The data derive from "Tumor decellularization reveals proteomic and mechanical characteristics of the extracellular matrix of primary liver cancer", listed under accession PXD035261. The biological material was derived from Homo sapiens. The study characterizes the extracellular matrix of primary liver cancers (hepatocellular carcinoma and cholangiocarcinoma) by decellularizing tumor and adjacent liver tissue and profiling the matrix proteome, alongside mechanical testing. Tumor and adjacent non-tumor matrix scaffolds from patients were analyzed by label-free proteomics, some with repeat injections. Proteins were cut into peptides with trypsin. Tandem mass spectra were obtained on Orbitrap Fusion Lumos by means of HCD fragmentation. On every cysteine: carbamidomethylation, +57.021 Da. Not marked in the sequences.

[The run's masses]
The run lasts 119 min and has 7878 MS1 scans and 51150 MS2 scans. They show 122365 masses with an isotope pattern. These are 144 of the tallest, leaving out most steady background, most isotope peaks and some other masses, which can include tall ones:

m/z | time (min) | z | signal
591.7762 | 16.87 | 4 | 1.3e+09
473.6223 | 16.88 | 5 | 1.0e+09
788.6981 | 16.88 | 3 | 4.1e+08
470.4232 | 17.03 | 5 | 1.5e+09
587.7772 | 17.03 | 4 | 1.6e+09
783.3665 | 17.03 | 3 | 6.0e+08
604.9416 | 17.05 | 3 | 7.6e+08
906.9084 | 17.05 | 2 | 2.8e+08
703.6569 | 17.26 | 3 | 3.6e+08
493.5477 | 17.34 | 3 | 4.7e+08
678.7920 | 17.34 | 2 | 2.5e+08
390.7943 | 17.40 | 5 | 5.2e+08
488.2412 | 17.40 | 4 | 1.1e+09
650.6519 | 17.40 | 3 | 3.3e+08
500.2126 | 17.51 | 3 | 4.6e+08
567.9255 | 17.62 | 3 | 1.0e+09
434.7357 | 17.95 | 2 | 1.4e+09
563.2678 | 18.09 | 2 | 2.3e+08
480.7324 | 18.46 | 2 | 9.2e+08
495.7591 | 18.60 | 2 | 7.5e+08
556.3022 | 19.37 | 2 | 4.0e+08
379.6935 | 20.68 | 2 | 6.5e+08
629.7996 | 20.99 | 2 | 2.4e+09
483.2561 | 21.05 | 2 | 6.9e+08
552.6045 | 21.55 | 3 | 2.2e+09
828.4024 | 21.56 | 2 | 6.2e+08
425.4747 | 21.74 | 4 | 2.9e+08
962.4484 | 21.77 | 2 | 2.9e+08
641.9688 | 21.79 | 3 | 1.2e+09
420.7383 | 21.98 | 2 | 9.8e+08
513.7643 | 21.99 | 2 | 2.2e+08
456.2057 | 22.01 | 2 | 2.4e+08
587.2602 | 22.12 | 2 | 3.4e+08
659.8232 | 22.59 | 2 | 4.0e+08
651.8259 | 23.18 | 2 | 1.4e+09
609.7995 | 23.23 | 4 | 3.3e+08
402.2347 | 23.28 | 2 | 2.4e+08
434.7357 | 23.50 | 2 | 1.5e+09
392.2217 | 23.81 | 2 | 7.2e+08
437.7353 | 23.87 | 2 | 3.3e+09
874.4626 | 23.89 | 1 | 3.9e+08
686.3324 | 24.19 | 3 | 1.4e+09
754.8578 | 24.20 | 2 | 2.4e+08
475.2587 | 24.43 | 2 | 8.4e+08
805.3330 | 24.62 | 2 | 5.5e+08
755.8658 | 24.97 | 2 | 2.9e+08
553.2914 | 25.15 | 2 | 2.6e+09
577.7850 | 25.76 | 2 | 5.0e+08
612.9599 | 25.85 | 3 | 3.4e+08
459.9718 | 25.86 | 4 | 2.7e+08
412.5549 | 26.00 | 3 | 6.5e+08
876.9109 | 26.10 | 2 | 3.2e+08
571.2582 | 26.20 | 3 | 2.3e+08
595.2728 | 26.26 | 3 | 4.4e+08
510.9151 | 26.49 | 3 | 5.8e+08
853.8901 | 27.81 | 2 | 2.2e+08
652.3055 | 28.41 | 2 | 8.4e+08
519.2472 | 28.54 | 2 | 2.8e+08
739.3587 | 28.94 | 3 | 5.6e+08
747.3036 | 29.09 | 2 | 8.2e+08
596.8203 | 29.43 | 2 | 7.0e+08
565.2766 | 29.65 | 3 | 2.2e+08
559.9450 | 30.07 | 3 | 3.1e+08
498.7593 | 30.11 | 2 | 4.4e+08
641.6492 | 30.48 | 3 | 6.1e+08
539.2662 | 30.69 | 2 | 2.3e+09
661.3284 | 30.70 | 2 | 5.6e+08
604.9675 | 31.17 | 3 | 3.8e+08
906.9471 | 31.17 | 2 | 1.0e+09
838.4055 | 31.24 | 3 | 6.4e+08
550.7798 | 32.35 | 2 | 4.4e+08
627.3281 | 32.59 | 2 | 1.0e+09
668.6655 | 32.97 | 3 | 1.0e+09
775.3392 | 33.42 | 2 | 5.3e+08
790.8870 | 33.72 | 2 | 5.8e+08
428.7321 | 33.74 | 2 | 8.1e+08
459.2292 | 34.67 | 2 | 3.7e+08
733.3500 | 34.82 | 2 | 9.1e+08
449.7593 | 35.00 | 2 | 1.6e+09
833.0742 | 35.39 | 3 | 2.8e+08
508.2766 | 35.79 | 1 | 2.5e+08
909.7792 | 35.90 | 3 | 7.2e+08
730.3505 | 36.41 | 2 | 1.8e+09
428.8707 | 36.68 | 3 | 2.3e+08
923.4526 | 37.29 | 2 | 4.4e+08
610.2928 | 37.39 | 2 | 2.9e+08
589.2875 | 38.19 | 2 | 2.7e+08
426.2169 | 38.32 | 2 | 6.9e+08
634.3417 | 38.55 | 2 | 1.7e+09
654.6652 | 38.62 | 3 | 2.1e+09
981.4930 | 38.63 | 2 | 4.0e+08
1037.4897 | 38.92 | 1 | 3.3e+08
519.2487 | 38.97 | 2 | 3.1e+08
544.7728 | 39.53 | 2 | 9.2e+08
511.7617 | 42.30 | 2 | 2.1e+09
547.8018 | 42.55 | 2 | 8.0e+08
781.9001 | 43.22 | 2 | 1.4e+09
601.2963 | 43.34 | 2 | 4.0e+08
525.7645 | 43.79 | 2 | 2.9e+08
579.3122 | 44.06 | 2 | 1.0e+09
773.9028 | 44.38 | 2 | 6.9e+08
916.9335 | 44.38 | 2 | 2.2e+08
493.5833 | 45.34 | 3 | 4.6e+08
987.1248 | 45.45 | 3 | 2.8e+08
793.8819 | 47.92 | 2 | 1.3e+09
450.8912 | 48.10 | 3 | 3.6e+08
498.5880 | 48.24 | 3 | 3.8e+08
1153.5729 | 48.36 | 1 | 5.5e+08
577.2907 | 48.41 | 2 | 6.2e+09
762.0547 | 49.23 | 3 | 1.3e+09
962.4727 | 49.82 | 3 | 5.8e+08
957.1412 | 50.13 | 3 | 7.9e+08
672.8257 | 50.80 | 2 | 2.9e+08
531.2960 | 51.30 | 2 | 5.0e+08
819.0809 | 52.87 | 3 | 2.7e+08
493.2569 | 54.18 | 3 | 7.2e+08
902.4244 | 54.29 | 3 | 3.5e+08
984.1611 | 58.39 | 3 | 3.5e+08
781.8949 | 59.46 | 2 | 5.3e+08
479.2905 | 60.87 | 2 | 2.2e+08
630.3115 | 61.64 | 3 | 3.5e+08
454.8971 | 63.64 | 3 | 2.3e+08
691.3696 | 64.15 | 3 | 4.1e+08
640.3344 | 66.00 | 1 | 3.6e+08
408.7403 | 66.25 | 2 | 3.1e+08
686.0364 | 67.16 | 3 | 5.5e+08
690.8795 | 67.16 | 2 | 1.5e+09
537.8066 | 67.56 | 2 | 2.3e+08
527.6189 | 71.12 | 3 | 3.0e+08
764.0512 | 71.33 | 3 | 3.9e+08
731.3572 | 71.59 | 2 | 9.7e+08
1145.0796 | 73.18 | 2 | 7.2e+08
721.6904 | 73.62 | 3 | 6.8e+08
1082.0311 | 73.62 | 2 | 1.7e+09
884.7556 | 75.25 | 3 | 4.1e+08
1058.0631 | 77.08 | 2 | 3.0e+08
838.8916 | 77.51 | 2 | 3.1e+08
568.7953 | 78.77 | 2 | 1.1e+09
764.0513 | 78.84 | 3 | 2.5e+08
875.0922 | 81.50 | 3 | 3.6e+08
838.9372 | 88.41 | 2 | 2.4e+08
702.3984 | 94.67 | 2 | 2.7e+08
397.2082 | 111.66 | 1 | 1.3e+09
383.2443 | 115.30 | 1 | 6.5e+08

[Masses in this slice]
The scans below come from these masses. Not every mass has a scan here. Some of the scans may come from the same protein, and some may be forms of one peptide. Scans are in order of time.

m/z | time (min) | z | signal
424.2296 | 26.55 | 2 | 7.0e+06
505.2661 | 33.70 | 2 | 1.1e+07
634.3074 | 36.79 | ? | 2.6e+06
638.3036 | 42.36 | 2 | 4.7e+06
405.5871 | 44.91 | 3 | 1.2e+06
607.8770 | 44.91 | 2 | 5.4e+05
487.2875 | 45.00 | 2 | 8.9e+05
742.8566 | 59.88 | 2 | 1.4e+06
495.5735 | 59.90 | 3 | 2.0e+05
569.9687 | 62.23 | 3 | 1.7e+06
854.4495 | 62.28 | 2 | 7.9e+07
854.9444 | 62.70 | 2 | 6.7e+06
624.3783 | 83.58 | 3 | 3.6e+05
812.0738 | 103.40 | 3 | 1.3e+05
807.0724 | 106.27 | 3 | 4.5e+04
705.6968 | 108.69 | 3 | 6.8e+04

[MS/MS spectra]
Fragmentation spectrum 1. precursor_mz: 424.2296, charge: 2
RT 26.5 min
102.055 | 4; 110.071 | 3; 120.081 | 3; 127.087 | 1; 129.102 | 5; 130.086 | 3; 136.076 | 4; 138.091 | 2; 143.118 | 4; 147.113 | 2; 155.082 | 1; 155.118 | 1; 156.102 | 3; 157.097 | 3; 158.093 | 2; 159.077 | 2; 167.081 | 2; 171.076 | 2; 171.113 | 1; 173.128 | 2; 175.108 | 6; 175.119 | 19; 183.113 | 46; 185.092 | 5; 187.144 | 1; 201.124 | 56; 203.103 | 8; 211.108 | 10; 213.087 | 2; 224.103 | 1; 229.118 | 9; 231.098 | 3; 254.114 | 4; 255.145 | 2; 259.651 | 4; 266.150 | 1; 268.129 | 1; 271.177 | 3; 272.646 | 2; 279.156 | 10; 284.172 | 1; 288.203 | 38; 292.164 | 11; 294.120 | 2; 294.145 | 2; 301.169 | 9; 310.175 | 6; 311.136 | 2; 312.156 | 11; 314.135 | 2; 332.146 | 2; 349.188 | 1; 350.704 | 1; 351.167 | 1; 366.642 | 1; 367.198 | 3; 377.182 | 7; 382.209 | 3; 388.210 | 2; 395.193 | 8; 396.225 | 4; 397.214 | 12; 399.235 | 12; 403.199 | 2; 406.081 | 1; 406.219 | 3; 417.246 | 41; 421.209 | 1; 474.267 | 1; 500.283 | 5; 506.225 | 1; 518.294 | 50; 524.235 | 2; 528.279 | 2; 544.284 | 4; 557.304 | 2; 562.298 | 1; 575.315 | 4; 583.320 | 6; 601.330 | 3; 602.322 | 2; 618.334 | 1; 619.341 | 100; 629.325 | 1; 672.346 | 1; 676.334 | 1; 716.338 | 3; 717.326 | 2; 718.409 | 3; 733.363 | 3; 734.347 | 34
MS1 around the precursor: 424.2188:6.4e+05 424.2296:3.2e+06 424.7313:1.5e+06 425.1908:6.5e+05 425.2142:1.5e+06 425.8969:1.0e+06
ID: EVTTEIR
Posterior probability: 99%
From: Collagen alpha-3(VI) chain (COL6A3, P12111)
Fragment matches:
- 102.06: a1
- 158.09: y1-NH3
- 175.11: internal TT-CO
- 175.12: y1
- 185.09: internal TT-H2O
- 201.12: a2
- 203.10: internal TT
- 211.11: b2-H2O
- 213.09: internal TE-H2O
- 229.12: b2
- 231.10: internal TE
- 259.65: y4++
- 271.18: y2-NH3
- 288.20: y2
- 301.17: y5-H2O++
- 310.18: y5++
- 312.16: b3-H2O
- 314.14: internal TTE-H2O
- 332.15: internal TTE
- 350.70: y6-H2O++
- 399.24: y3-H2O
- 417.25: y3
- 500.28: y4-H2O
- 518.29: y4
- 601.33: y5-H2O
- 619.34: y5
- 718.41: y6

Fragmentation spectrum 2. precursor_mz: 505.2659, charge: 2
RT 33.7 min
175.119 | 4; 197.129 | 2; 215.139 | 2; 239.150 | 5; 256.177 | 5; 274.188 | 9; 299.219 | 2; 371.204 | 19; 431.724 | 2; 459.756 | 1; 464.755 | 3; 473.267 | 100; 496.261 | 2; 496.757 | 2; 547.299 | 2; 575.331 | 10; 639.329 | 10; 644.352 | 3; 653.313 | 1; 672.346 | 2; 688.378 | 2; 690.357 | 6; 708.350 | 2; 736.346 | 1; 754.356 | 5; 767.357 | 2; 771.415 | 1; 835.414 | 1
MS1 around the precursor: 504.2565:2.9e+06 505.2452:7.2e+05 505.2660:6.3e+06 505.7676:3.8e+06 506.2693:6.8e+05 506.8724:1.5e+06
ID: VRN(+0.98)GFLM(+15.99)R
Posterior probability: 99%
From: Collagen alpha-3(VI) chain (COL6A3, P12111)
Fragment matches:
- 175.12: y1
- 239.15: b2-NH3
- 256.18: b2
- 371.20: b3
- 473.27: precursor-CH4SO++
- 496.26: precursor-H2O++
- 496.76: precursor-NH3++
- 575.33: y5-CH4SO
- 639.33: y5
- 688.38: b6
- 690.36: y6-CH4SO
- 754.36: y6
- 771.42: b7-CH4SO
- 835.41: b7

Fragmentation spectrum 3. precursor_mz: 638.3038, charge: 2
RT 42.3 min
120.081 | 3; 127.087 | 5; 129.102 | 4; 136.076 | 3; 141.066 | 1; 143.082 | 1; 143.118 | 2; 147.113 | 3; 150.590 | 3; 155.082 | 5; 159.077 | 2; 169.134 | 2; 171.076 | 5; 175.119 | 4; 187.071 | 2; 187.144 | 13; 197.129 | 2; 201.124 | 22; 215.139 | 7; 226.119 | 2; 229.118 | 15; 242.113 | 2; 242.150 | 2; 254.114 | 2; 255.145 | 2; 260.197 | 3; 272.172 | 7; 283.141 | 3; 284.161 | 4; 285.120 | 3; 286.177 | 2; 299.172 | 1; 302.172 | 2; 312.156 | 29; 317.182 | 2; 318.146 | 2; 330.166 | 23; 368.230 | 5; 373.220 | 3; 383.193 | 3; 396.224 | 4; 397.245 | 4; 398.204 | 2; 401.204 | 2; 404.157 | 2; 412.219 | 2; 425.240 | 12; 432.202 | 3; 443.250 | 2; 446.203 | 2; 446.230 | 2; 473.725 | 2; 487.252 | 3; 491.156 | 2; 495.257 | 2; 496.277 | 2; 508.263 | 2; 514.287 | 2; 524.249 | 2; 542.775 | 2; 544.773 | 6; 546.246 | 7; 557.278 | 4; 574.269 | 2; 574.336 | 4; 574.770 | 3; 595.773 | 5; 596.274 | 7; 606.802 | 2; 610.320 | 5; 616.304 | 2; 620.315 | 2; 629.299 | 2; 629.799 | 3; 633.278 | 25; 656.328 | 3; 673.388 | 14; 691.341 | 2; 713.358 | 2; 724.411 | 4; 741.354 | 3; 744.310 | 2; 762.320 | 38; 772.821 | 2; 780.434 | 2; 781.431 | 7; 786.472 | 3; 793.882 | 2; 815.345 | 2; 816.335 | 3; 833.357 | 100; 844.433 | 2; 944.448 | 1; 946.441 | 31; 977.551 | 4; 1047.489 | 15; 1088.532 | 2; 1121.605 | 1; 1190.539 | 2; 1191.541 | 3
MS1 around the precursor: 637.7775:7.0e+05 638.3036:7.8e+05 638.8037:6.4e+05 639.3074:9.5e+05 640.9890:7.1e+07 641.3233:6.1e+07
ID: DLTIAESNCPR
Posterior probability: 99%
From: Collagen alpha-3(VI) chain (COL6A3, P12111)
Fragment matches:
- 175.12: y1
- 187.14: internal LT-CO
- 197.13: internal LT-H2O
- 201.12: a2
- 215.14: internal LT
- 229.12: b2
- 255.15: y2-NH3
- 272.17: y2
- 286.18: internal TIA
- 302.17: a3
- 312.16: b3-H2O
- 330.17: b3
- 401.20: internal IAES
- 425.24: b4-H2O
- 432.20: y3
- 443.25: b4
- 473.73: y8++
- 491.16: internal ESNC
- 496.28: b5-H2O
- 514.29: b5
- 524.25: y9++
- 546.25: y4
- 629.30: precursor-H2O++
- 629.80: precursor-H2O++ 13C
- 633.28: y5
- 744.31: y6-H2O
- 762.32: y6
- 815.35: y7-H2O
- 816.34: y7-NH3
- 833.36: y7
- 946.44: y8
- 1047.49: y9

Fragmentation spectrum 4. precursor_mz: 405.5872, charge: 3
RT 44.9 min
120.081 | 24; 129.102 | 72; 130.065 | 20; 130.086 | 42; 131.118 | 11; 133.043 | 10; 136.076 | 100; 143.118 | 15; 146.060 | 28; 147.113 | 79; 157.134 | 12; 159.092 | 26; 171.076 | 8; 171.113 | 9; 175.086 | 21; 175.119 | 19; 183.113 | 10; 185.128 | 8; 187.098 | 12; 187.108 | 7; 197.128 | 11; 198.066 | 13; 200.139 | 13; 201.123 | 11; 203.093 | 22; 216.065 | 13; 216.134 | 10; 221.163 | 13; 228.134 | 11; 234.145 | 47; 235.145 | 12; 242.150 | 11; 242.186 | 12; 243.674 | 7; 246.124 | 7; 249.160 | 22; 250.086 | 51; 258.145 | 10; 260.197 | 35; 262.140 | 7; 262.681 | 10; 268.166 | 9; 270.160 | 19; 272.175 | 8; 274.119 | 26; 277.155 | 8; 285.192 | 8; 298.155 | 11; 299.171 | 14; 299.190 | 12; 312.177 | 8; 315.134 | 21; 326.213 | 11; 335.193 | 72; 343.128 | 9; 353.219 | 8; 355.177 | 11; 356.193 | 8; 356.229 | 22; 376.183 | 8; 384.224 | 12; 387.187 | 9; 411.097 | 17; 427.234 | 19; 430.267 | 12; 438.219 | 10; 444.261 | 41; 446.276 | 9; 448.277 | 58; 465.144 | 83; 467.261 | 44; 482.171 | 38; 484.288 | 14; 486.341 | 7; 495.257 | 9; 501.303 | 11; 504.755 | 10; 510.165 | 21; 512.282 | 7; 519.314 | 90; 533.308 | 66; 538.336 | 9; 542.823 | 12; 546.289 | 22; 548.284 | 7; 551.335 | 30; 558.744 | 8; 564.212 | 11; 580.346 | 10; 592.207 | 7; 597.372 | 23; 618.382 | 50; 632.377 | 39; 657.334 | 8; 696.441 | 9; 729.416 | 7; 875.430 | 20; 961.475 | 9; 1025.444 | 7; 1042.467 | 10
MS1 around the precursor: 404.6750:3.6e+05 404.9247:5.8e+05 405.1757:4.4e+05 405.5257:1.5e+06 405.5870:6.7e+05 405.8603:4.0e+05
ID: IKNLQVALTSK
Posterior probability: 95%
From: Collagen alpha-3(VI) chain (COL6A3, P12111)
Fragment matches:
- 129.10: y1-H2O
- 130.09: y1-NH3
- 147.11: y1
- 216.13: y2-H2O
- 234.15: y2
- 242.19: b2
- 299.17: internal QVA
- 299.19: b5++
- 335.19: y3
- 356.19: internal NLQ
- 356.23: b3
- 430.27: y8++
- 448.28: y4
- 484.29: internal KNLQ
- 501.30: y5-H2O
- 519.31: y5
- 542.82: y10-NH3++
- 551.34: y10++
- 580.35: b5-NH3
- 597.37: b5
- 618.38: y6
- 696.44: b6
- 729.42: y7-NH3

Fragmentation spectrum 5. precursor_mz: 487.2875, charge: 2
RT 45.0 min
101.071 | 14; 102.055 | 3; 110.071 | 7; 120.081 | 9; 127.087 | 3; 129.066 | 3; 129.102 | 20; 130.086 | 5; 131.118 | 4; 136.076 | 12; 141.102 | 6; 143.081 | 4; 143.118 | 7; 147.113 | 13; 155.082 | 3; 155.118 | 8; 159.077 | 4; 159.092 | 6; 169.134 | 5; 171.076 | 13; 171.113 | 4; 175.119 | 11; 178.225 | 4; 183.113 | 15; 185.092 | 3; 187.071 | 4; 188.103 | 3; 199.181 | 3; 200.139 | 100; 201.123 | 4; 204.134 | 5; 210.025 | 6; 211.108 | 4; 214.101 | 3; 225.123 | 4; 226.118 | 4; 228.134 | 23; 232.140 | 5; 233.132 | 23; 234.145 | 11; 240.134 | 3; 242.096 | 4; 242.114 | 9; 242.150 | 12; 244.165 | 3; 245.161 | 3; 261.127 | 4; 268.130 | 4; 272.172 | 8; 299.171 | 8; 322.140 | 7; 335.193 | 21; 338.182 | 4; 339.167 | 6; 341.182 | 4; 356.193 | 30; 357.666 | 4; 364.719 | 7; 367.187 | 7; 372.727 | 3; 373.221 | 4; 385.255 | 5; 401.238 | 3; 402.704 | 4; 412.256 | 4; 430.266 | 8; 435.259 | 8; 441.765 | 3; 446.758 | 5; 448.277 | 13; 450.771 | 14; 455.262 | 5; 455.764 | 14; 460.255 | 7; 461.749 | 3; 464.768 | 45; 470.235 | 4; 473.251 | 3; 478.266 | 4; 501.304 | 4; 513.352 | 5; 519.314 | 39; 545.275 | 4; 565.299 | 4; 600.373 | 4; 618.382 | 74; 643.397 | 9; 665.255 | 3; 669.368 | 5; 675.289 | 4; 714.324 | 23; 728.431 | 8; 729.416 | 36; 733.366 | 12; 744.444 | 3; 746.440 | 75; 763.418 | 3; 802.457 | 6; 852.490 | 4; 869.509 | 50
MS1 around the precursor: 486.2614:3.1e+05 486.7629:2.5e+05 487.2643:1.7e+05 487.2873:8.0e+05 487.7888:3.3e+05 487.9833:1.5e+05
Against scan 4, this peptide measures about 241.18 Da lighter. Shared peaks include that scan's y1, y2, y3, y4, y5, y6 and y8++. Moved by the same mass: scan 4's b5 to 356.19 (b3 here), b6 to 455.26 (b4 here).
ID: NLQVALTSK
Posterior probability: 99%
From: Collagen alpha-3(VI) chain (COL6A3, P12111)
Fragment matches:
- 101.07: imm(Q)
- 129.10: y1-H2O
- 130.09: y1-NH3
- 143.12: internal VA-CO
- 147.11: y1
- 171.11: internal VA
- 200.14: a2
- 211.11: b2-NH3
- 228.13: b2
- 234.15: y2
- 242.15: internal LQ
- 299.17: internal QVA
- 335.19: y3
- 338.18: b3-H2O
- 339.17: b3-NH3
- 356.19: b3
- 364.72: y7-H2O++
- 412.26: internal LQVA
- 430.27: y8++
- 448.28: y4
- 455.26: b4
- 501.30: y5-H2O
- 519.31: y5
- 600.37: y6-H2O
- 618.38: y6
- 728.43: y7-H2O
- 729.42: y7-NH3
- 746.44: y7

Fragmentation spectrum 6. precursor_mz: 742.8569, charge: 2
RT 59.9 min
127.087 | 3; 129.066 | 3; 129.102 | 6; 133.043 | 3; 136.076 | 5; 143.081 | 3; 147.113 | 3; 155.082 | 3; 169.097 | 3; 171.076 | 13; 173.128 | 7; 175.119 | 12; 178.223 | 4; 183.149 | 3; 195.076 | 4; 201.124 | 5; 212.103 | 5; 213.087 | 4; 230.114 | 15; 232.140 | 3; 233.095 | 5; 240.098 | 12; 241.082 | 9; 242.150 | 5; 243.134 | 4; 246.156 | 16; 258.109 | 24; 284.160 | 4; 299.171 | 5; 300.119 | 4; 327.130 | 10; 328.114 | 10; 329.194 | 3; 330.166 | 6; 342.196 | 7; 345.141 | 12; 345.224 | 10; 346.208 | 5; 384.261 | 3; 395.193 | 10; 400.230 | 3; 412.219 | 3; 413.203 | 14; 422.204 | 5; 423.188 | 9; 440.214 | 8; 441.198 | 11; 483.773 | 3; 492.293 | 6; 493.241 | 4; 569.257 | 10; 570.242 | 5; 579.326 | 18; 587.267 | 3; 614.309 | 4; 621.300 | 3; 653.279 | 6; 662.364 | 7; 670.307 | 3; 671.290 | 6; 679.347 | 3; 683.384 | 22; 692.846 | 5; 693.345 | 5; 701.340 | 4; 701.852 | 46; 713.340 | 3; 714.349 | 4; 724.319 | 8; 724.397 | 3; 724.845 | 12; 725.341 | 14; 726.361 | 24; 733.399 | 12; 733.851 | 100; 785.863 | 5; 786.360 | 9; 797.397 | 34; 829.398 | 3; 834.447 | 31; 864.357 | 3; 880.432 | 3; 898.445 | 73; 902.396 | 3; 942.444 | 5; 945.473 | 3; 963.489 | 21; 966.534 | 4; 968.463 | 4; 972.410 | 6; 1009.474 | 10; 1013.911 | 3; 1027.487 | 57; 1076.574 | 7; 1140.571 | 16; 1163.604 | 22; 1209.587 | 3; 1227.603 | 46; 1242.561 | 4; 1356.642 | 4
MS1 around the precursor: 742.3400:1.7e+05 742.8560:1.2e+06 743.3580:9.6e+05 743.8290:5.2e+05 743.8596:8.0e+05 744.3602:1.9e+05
ID: QQ(+0.98)SLETAM(+15.99)SFVAR
Posterior probability: 98%
From: Collagen alpha-3(VI) chain (COL6A3, P12111)
Fragment matches:
- 173.13: internal SL-CO
- 175.12: y1
- 201.12: internal SL
- 230.11: a2
- 240.10: b2-H2O
- 241.08: b2-NH3
- 243.13: internal LE
- 246.16: y2
- 258.11: b2
- 327.13: b3-H2O
- 328.11: b3-NH3
- 330.17: internal Q(+0.98)SL
- 345.14: b3
- 345.22: y3
- 440.21: b4-H2O
- 441.20: b4-NH3
- 492.29: y4
- 569.26: b5-H2O
- 570.24: b5-NH3
- 579.33: y5
- 587.27: b5
- 614.31: y11++
- 662.36: y6-CH4SO
- 670.31: b6-H2O
- 671.29: b6-NH3
- 726.36: y6
- 733.40: y7-CH4SO
- 733.85: precursor-H2O++
- 797.40: y7
- 834.45: y8-CH4SO
- 880.43: y8-H2O
- 898.45: y8
- 963.49: y9-CH4SO
- 1009.47: y9-H2O
- 1027.49: y9
- 1076.57: y10-CH4SO
- 1140.57: y10
- 1163.60: y11-CH4SO
- 1209.59: y11-H2O
- 1227.60: y11
- 1356.64: y12

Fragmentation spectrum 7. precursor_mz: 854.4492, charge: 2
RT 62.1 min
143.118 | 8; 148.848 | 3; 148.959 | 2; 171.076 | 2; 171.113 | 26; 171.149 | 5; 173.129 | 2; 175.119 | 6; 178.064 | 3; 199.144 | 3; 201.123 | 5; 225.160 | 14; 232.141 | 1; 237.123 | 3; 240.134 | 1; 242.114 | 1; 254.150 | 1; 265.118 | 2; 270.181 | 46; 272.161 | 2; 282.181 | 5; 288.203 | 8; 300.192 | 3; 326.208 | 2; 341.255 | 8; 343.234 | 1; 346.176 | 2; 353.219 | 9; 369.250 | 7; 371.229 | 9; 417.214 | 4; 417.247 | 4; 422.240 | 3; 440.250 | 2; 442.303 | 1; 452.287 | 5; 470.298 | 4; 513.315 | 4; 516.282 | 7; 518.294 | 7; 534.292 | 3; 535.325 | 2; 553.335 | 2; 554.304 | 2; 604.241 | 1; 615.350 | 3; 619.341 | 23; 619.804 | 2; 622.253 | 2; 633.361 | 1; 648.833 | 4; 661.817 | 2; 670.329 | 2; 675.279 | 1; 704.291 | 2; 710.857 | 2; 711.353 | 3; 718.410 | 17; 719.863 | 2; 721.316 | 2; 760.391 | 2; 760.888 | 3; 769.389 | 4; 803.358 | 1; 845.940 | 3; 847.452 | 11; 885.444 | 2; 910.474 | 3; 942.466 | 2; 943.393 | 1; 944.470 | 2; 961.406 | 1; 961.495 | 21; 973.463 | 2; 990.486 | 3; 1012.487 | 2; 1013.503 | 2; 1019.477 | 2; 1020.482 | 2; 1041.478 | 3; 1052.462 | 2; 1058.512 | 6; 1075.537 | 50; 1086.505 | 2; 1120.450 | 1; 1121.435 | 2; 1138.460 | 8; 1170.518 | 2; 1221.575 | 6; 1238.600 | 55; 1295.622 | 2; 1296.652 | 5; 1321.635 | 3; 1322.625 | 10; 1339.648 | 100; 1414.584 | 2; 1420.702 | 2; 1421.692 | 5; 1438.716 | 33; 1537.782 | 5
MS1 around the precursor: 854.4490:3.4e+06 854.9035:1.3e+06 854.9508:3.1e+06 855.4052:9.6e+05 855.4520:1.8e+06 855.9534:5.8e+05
Compared with scan 1, the neutral mass is about 860.44 Da heavier. Shared peaks include that scan's y1, y2, y3, y4, y5 and y6.
ID: VAVVTYNNEVTTEIR
Posterior probability: 99%
From: Collagen alpha-3(VI) chain (COL6A3, P12111)
Fragment matches:
- 143.12: a2
- 171.11: b2
- 171.15: internal VV-CO
- 173.13: internal VT-CO
- 175.12: y1
- 199.14: internal VV
- 201.12: internal VT
- 237.12: internal TY-CO
- 265.12: internal TY
- 270.18: b3
- 282.18: internal VVT-H2O
- 288.20: y2
- 300.19: internal VVT
- 341.26: a4
- 369.25: b4
- 371.23: internal AVVT
- 417.25: y3
- 442.30: a5
- 452.29: b5-H2O
- 470.30: b5
- 518.29: y4
- 615.35: b6-H2O
- 619.34: y5
- 619.80: y10++
- 633.36: b6
- 661.82: y11-NH3++
- 670.33: y11++
- 710.86: y12-H2O++
- 711.35: y12-NH3++
- 718.41: y6
- 719.86: y12++
- 760.39: y13-H2O++
- 760.89: y13-NH3++
- 769.39: y13++
- 845.94: precursor-NH3++
- 847.45: y7
- 944.47: y8-NH3
- 961.50: y8
- 973.46: b9-NH3
- 990.49: b9
- 1058.51: y9-NH3
- 1075.54: y9
- 1221.58: y10-NH3
- 1238.60: y10
- 1321.64: y11-H2O
- 1322.63: y11-NH3
- 1339.65: y11
- 1420.70: b13
- 1421.69: y12-NH3
- 1438.72: y12
- 1537.78: y13

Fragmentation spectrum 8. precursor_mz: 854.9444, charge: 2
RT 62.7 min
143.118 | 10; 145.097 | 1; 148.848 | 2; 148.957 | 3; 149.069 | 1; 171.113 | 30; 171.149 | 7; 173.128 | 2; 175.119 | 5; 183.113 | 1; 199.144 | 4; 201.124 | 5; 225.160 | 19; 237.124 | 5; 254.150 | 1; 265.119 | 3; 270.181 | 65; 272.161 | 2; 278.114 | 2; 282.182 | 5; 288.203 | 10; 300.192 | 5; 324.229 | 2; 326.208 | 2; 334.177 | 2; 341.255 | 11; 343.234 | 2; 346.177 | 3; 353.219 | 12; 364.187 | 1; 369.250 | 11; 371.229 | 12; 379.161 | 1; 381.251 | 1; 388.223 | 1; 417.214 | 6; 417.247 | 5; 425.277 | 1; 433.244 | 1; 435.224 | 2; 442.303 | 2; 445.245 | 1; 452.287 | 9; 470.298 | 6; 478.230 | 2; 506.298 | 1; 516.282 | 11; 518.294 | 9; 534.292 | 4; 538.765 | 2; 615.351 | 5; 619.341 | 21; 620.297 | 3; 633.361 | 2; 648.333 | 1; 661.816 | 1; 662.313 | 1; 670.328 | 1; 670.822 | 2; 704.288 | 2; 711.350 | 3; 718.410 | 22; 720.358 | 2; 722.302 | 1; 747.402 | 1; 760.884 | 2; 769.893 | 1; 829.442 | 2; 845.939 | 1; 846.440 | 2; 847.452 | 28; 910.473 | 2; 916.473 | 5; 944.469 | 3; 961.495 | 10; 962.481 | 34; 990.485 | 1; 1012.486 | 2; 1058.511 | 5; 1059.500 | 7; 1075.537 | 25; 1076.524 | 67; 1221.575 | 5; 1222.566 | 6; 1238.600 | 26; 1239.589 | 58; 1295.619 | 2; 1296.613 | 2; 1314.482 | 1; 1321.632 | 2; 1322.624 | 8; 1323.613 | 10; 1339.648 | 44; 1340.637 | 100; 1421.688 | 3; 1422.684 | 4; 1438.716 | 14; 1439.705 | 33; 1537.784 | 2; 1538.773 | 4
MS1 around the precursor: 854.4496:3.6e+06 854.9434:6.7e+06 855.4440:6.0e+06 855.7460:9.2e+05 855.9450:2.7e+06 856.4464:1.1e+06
Relative to scan 7, the neutral mass is about 0.99 Da heavier. The peaks in common include scan 7's b6, y1, y2, y3, y4, y5, y6 and y7. Shifted by that mass, divided by the ion's charge: that scan's b13 to 1421.69, y8 to 962.48, y9 to 1076.52, y10 to 1239.59, y10++ to 620.30.
ID: VAVVTYNN(+0.98)EVTTEIR
Posterior probability: 95%
From: Collagen alpha-3(VI) chain (COL6A3, P12111)
Fragment matches:
- 143.12: a2
- 171.11: b2
- 171.15: internal VV-CO
- 173.13: internal VT-CO
- 175.12: y1
- 183.11: internal VT-H2O
- 199.14: internal VV
- 201.12: internal VT
- 237.12: internal TY-CO
- 265.12: internal TY
- 270.18: b3
- 278.11: internal YN
- 282.18: internal VVT-H2O
- 288.20: y2
- 300.19: internal VVT
- 341.26: a4
- 346.18: internal VTY-H2O
- 364.19: internal VTY
- 369.25: b4
- 371.23: internal AVVT
- 379.16: internal TYN
- 417.25: y3
- 442.30: a5
- 452.29: b5-H2O
- 470.30: b5
- 478.23: internal VTYN
- 518.29: y4
- 538.77: y9++
- 615.35: b6-H2O
- 619.34: y5
- 620.30: y10++
- 633.36: b6
- 661.82: y11-H2O++
- 662.31: y11-NH3++
- 670.82: y11++
- 711.35: y12-H2O++
- 718.41: y6
- 720.36: y12++
- 747.40: b7
- 760.88: y13-H2O++
- 769.89: y13++
- 829.44: y7-H2O
- 845.94: precursor-H2O++
- 846.44: precursor-H2O++ 13C
- 847.45: y7
- 944.47: y8-H2O
- 962.48: y8
- 1058.51: y9-H2O
- 1059.50: y9-NH3
- 1076.52: y9
- 1221.58: y10-H2O
- 1222.57: y10-NH3
- 1239.59: y10
- 1322.62: y11-H2O
- 1323.61: y11-NH3
- 1340.64: y11
- 1421.69: b13
- 1422.68: y12-NH3
- 1439.71: y12
- 1538.77: y13

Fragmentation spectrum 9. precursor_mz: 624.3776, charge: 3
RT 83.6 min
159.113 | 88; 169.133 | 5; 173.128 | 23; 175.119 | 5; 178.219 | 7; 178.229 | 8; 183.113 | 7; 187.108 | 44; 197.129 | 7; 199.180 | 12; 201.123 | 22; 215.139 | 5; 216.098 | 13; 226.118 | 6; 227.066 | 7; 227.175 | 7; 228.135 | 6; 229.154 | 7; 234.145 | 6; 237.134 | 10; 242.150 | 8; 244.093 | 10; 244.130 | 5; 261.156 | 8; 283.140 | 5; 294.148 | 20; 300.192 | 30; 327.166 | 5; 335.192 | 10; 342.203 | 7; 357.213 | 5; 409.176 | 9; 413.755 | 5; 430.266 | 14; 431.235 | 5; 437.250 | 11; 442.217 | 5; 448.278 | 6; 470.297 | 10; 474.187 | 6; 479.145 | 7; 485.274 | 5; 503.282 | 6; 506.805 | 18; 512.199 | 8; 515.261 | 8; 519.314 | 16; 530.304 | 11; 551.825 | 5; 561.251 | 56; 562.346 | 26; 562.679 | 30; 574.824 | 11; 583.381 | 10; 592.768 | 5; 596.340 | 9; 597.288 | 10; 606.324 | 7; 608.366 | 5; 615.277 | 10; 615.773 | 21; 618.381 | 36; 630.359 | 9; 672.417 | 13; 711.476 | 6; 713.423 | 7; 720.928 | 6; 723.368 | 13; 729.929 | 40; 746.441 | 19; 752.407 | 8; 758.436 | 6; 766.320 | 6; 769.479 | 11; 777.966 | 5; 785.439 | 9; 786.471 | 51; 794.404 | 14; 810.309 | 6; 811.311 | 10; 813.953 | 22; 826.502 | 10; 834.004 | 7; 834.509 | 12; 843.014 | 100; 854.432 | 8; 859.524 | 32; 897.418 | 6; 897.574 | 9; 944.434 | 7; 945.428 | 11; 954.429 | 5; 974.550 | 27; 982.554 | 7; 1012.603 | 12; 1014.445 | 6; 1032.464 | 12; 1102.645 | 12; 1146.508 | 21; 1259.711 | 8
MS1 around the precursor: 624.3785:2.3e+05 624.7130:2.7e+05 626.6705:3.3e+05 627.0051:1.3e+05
Relative to scan 4, this peptide measures about 656.37 Da heavier. Shared peaks include that scan's y2, y3, y4, y5, y6 and y8++. Shifted by that mass: that scan's b3 to 1012.60 (b9 here).
ID: SVLLDKIKN(+0.98)LQVALTSK
Posterior probability: 99%
From: Collagen alpha-3(VI) chain (COL6A3, P12111)
Fragment matches:
- 159.11: a2
- 187.11: b2
- 197.13: internal LT-H2O
- 199.18: internal LL-CO
- 215.14: internal LT
- 227.18: internal LL
- 228.14: internal QV
- 234.15: y2
- 242.15: internal LQ
- 244.13: internal DK
- 300.19: b3
- 335.19: y3
- 342.20: internal LLD
- 357.21: internal LDK
- 430.27: y8++
- 448.28: y4
- 470.30: internal LLDK
- 485.27: internal KN(+0.98)LQ
- 506.81: b9++
- 519.31: y5
- 551.83: y10++
- 562.35: y15+++
- 562.68: y15+++ 13C
- 608.37: y11++
- 618.38: y6
- 672.42: y12++
- 720.93: y13-H2O++
- 729.93: y13++
- 746.44: y7
- 769.48: b7
- 777.97: y14-NH3++
- 786.47: y14++
- 834.00: y15-H2O++
- 834.51: y15-H2O++ 13C
- 843.01: y15++
- 859.52: y8
- 897.57: b8
- 974.55: y9
- 1012.60: b9
- 1102.65: y10

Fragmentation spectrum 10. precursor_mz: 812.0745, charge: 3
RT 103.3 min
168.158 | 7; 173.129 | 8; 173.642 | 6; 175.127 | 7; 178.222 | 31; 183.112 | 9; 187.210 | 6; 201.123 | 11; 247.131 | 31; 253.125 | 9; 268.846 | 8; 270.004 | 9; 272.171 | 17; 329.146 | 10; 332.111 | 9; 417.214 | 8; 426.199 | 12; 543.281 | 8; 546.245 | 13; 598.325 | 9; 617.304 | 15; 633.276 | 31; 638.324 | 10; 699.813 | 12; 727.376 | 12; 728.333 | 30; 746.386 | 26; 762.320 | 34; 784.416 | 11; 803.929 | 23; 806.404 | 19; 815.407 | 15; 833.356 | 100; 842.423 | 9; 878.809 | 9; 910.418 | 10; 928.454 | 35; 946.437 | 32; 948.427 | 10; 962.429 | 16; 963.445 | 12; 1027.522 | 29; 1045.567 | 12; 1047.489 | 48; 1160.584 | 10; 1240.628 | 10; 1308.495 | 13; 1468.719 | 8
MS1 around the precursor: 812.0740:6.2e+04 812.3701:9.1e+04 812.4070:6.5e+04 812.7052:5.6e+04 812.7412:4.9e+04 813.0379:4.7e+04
Compared with scan 3, this peptide measures about 1158.61 Da heavier. Recurring here: scan 3's y2, y4, y5, y6, y7, y8 and y9.
ID: M(+31.99)RDVVLSIVNDLTIAESNCPR
Posterior probability: 85%
From: Collagen alpha-3(VI) chain (COL6A3, P12111)
Fragment matches:
- 173.13: internal LS-CO
- 183.11: internal LS-H2O
- 201.12: internal LS
- 272.17: y2
- 329.15: internal VND
- 417.21: b7++
- 546.25: y4
- 633.28: y5
- 746.39: b6
- 762.32: y6
- 806.40: precursor-NH3+++
- 815.41: b7-H2O
- 833.36: y7
- 946.44: y8
- 1045.57: b9
- 1047.49: y9

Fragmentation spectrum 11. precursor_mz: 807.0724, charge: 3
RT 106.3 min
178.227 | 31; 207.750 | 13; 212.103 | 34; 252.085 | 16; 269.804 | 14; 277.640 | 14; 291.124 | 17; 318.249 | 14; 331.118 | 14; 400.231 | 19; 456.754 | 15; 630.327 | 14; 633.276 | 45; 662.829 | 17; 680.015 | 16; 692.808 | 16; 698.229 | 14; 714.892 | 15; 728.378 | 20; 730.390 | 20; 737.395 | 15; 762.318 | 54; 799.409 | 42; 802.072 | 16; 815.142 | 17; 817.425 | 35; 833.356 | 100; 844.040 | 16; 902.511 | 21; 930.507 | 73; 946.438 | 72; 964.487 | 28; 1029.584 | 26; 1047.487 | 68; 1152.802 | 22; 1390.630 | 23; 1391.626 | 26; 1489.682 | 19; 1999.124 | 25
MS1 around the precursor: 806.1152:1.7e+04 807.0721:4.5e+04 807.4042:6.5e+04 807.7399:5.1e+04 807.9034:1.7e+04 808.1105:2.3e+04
Compared with scan 10, this peptide measures about 15.01 Da lighter. Shared peaks include scan 10's y5, y6, y7, y8 and y9.
ID: M(+15.99)RDVVLSIVN(+0.98)DLTIAESNCPR
Posterior probability: 95%
From: Collagen alpha-3(VI) chain (COL6A3, P12111)
Fragment matches:
- 456.75: b8-H2O++
- 630.33: b11++
- 633.28: y5
- 728.38: b13-H2O++
- 730.39: b6
- 737.40: b13++
- 762.32: y6
- 799.41: b7-H2O
- 817.43: b7
- 833.36: y7
- 902.51: a8
- 930.51: b8
- 946.44: y8
- 1029.58: b9
- 1047.49: y9
- 1390.63: y12
- 1391.63: y12 13C
- 1489.68: y13

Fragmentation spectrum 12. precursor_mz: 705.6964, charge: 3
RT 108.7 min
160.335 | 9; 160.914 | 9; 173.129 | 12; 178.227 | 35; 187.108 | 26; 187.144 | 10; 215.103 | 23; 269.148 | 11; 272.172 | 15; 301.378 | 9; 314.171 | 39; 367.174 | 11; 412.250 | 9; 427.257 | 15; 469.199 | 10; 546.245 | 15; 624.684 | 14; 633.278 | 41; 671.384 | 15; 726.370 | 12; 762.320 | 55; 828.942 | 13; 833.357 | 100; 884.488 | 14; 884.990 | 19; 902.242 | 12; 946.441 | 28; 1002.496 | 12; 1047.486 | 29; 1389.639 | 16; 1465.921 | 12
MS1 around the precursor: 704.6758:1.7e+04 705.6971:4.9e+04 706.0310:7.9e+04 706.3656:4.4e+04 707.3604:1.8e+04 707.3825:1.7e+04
Relative to scan 3, the neutral mass is about 839.47 Da heavier. The peaks in common include that scan's y2, y4, y5, y6, y7, y8 and y9.
ID: DVVLSIVNDLTIAESNCPR
Posterior probability: 99%
From: Collagen alpha-3(VI) chain (COL6A3, P12111)
Fragment matches:
- 187.11: a2
- 215.10: b2
- 272.17: y2
- 314.17: b3
- 427.26: b4
- 546.25: y4
- 633.28: y5
- 762.32: y6
- 833.36: y7
- 946.44: y8
- 1047.49: y9
- 1389.64: y12

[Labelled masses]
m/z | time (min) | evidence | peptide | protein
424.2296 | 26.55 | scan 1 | EVTTEIR | COL6A3
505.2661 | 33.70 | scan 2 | VRN(+0.98)GFLM(+15.99)R | COL6A3
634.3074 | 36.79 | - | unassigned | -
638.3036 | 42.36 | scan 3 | DLTIAESNCPR | COL6A3
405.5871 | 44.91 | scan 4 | IKNLQVALTSK | COL6A3
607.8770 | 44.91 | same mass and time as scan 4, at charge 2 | IKNLQVALTSK | COL6A3
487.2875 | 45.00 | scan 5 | NLQVALTSK | COL6A3
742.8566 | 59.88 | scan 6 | QQ(+0.98)SLETAM(+15.99)SFVAR | COL6A3
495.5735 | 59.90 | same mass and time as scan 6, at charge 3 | QQ(+0.98)SLETAM(+15.99)SFVAR | COL6A3
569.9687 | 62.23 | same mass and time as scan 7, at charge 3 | VAVVTYNNEVTTEIR | COL6A3
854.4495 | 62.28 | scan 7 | VAVVTYNNEVTTEIR | COL6A3
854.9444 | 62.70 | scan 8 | VAVVTYNN(+0.98)EVTTEIR | COL6A3
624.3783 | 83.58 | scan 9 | SVLLDKIKN(+0.98)LQVALTSK | COL6A3
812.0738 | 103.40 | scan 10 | M(+31.99)RDVVLSIVNDLTIAESNCPR | COL6A3
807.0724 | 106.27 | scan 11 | M(+15.99)RDVVLSIVN(+0.98)DLTIAESNCPR | COL6A3
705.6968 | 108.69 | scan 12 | DVVLSIVNDLTIAESNCPR | COL6A3

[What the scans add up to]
- Scans 1, 2, 3, 4, 5, 6, 7, 8, 9, 10, 11 and 12: 10 peptides of Collagen alpha-3(VI) chain (COL6A3, P12111). These scans cover residues 2421-2441, 2445-2459, 2467-2496 and 2502-2509 of its 3177 residues.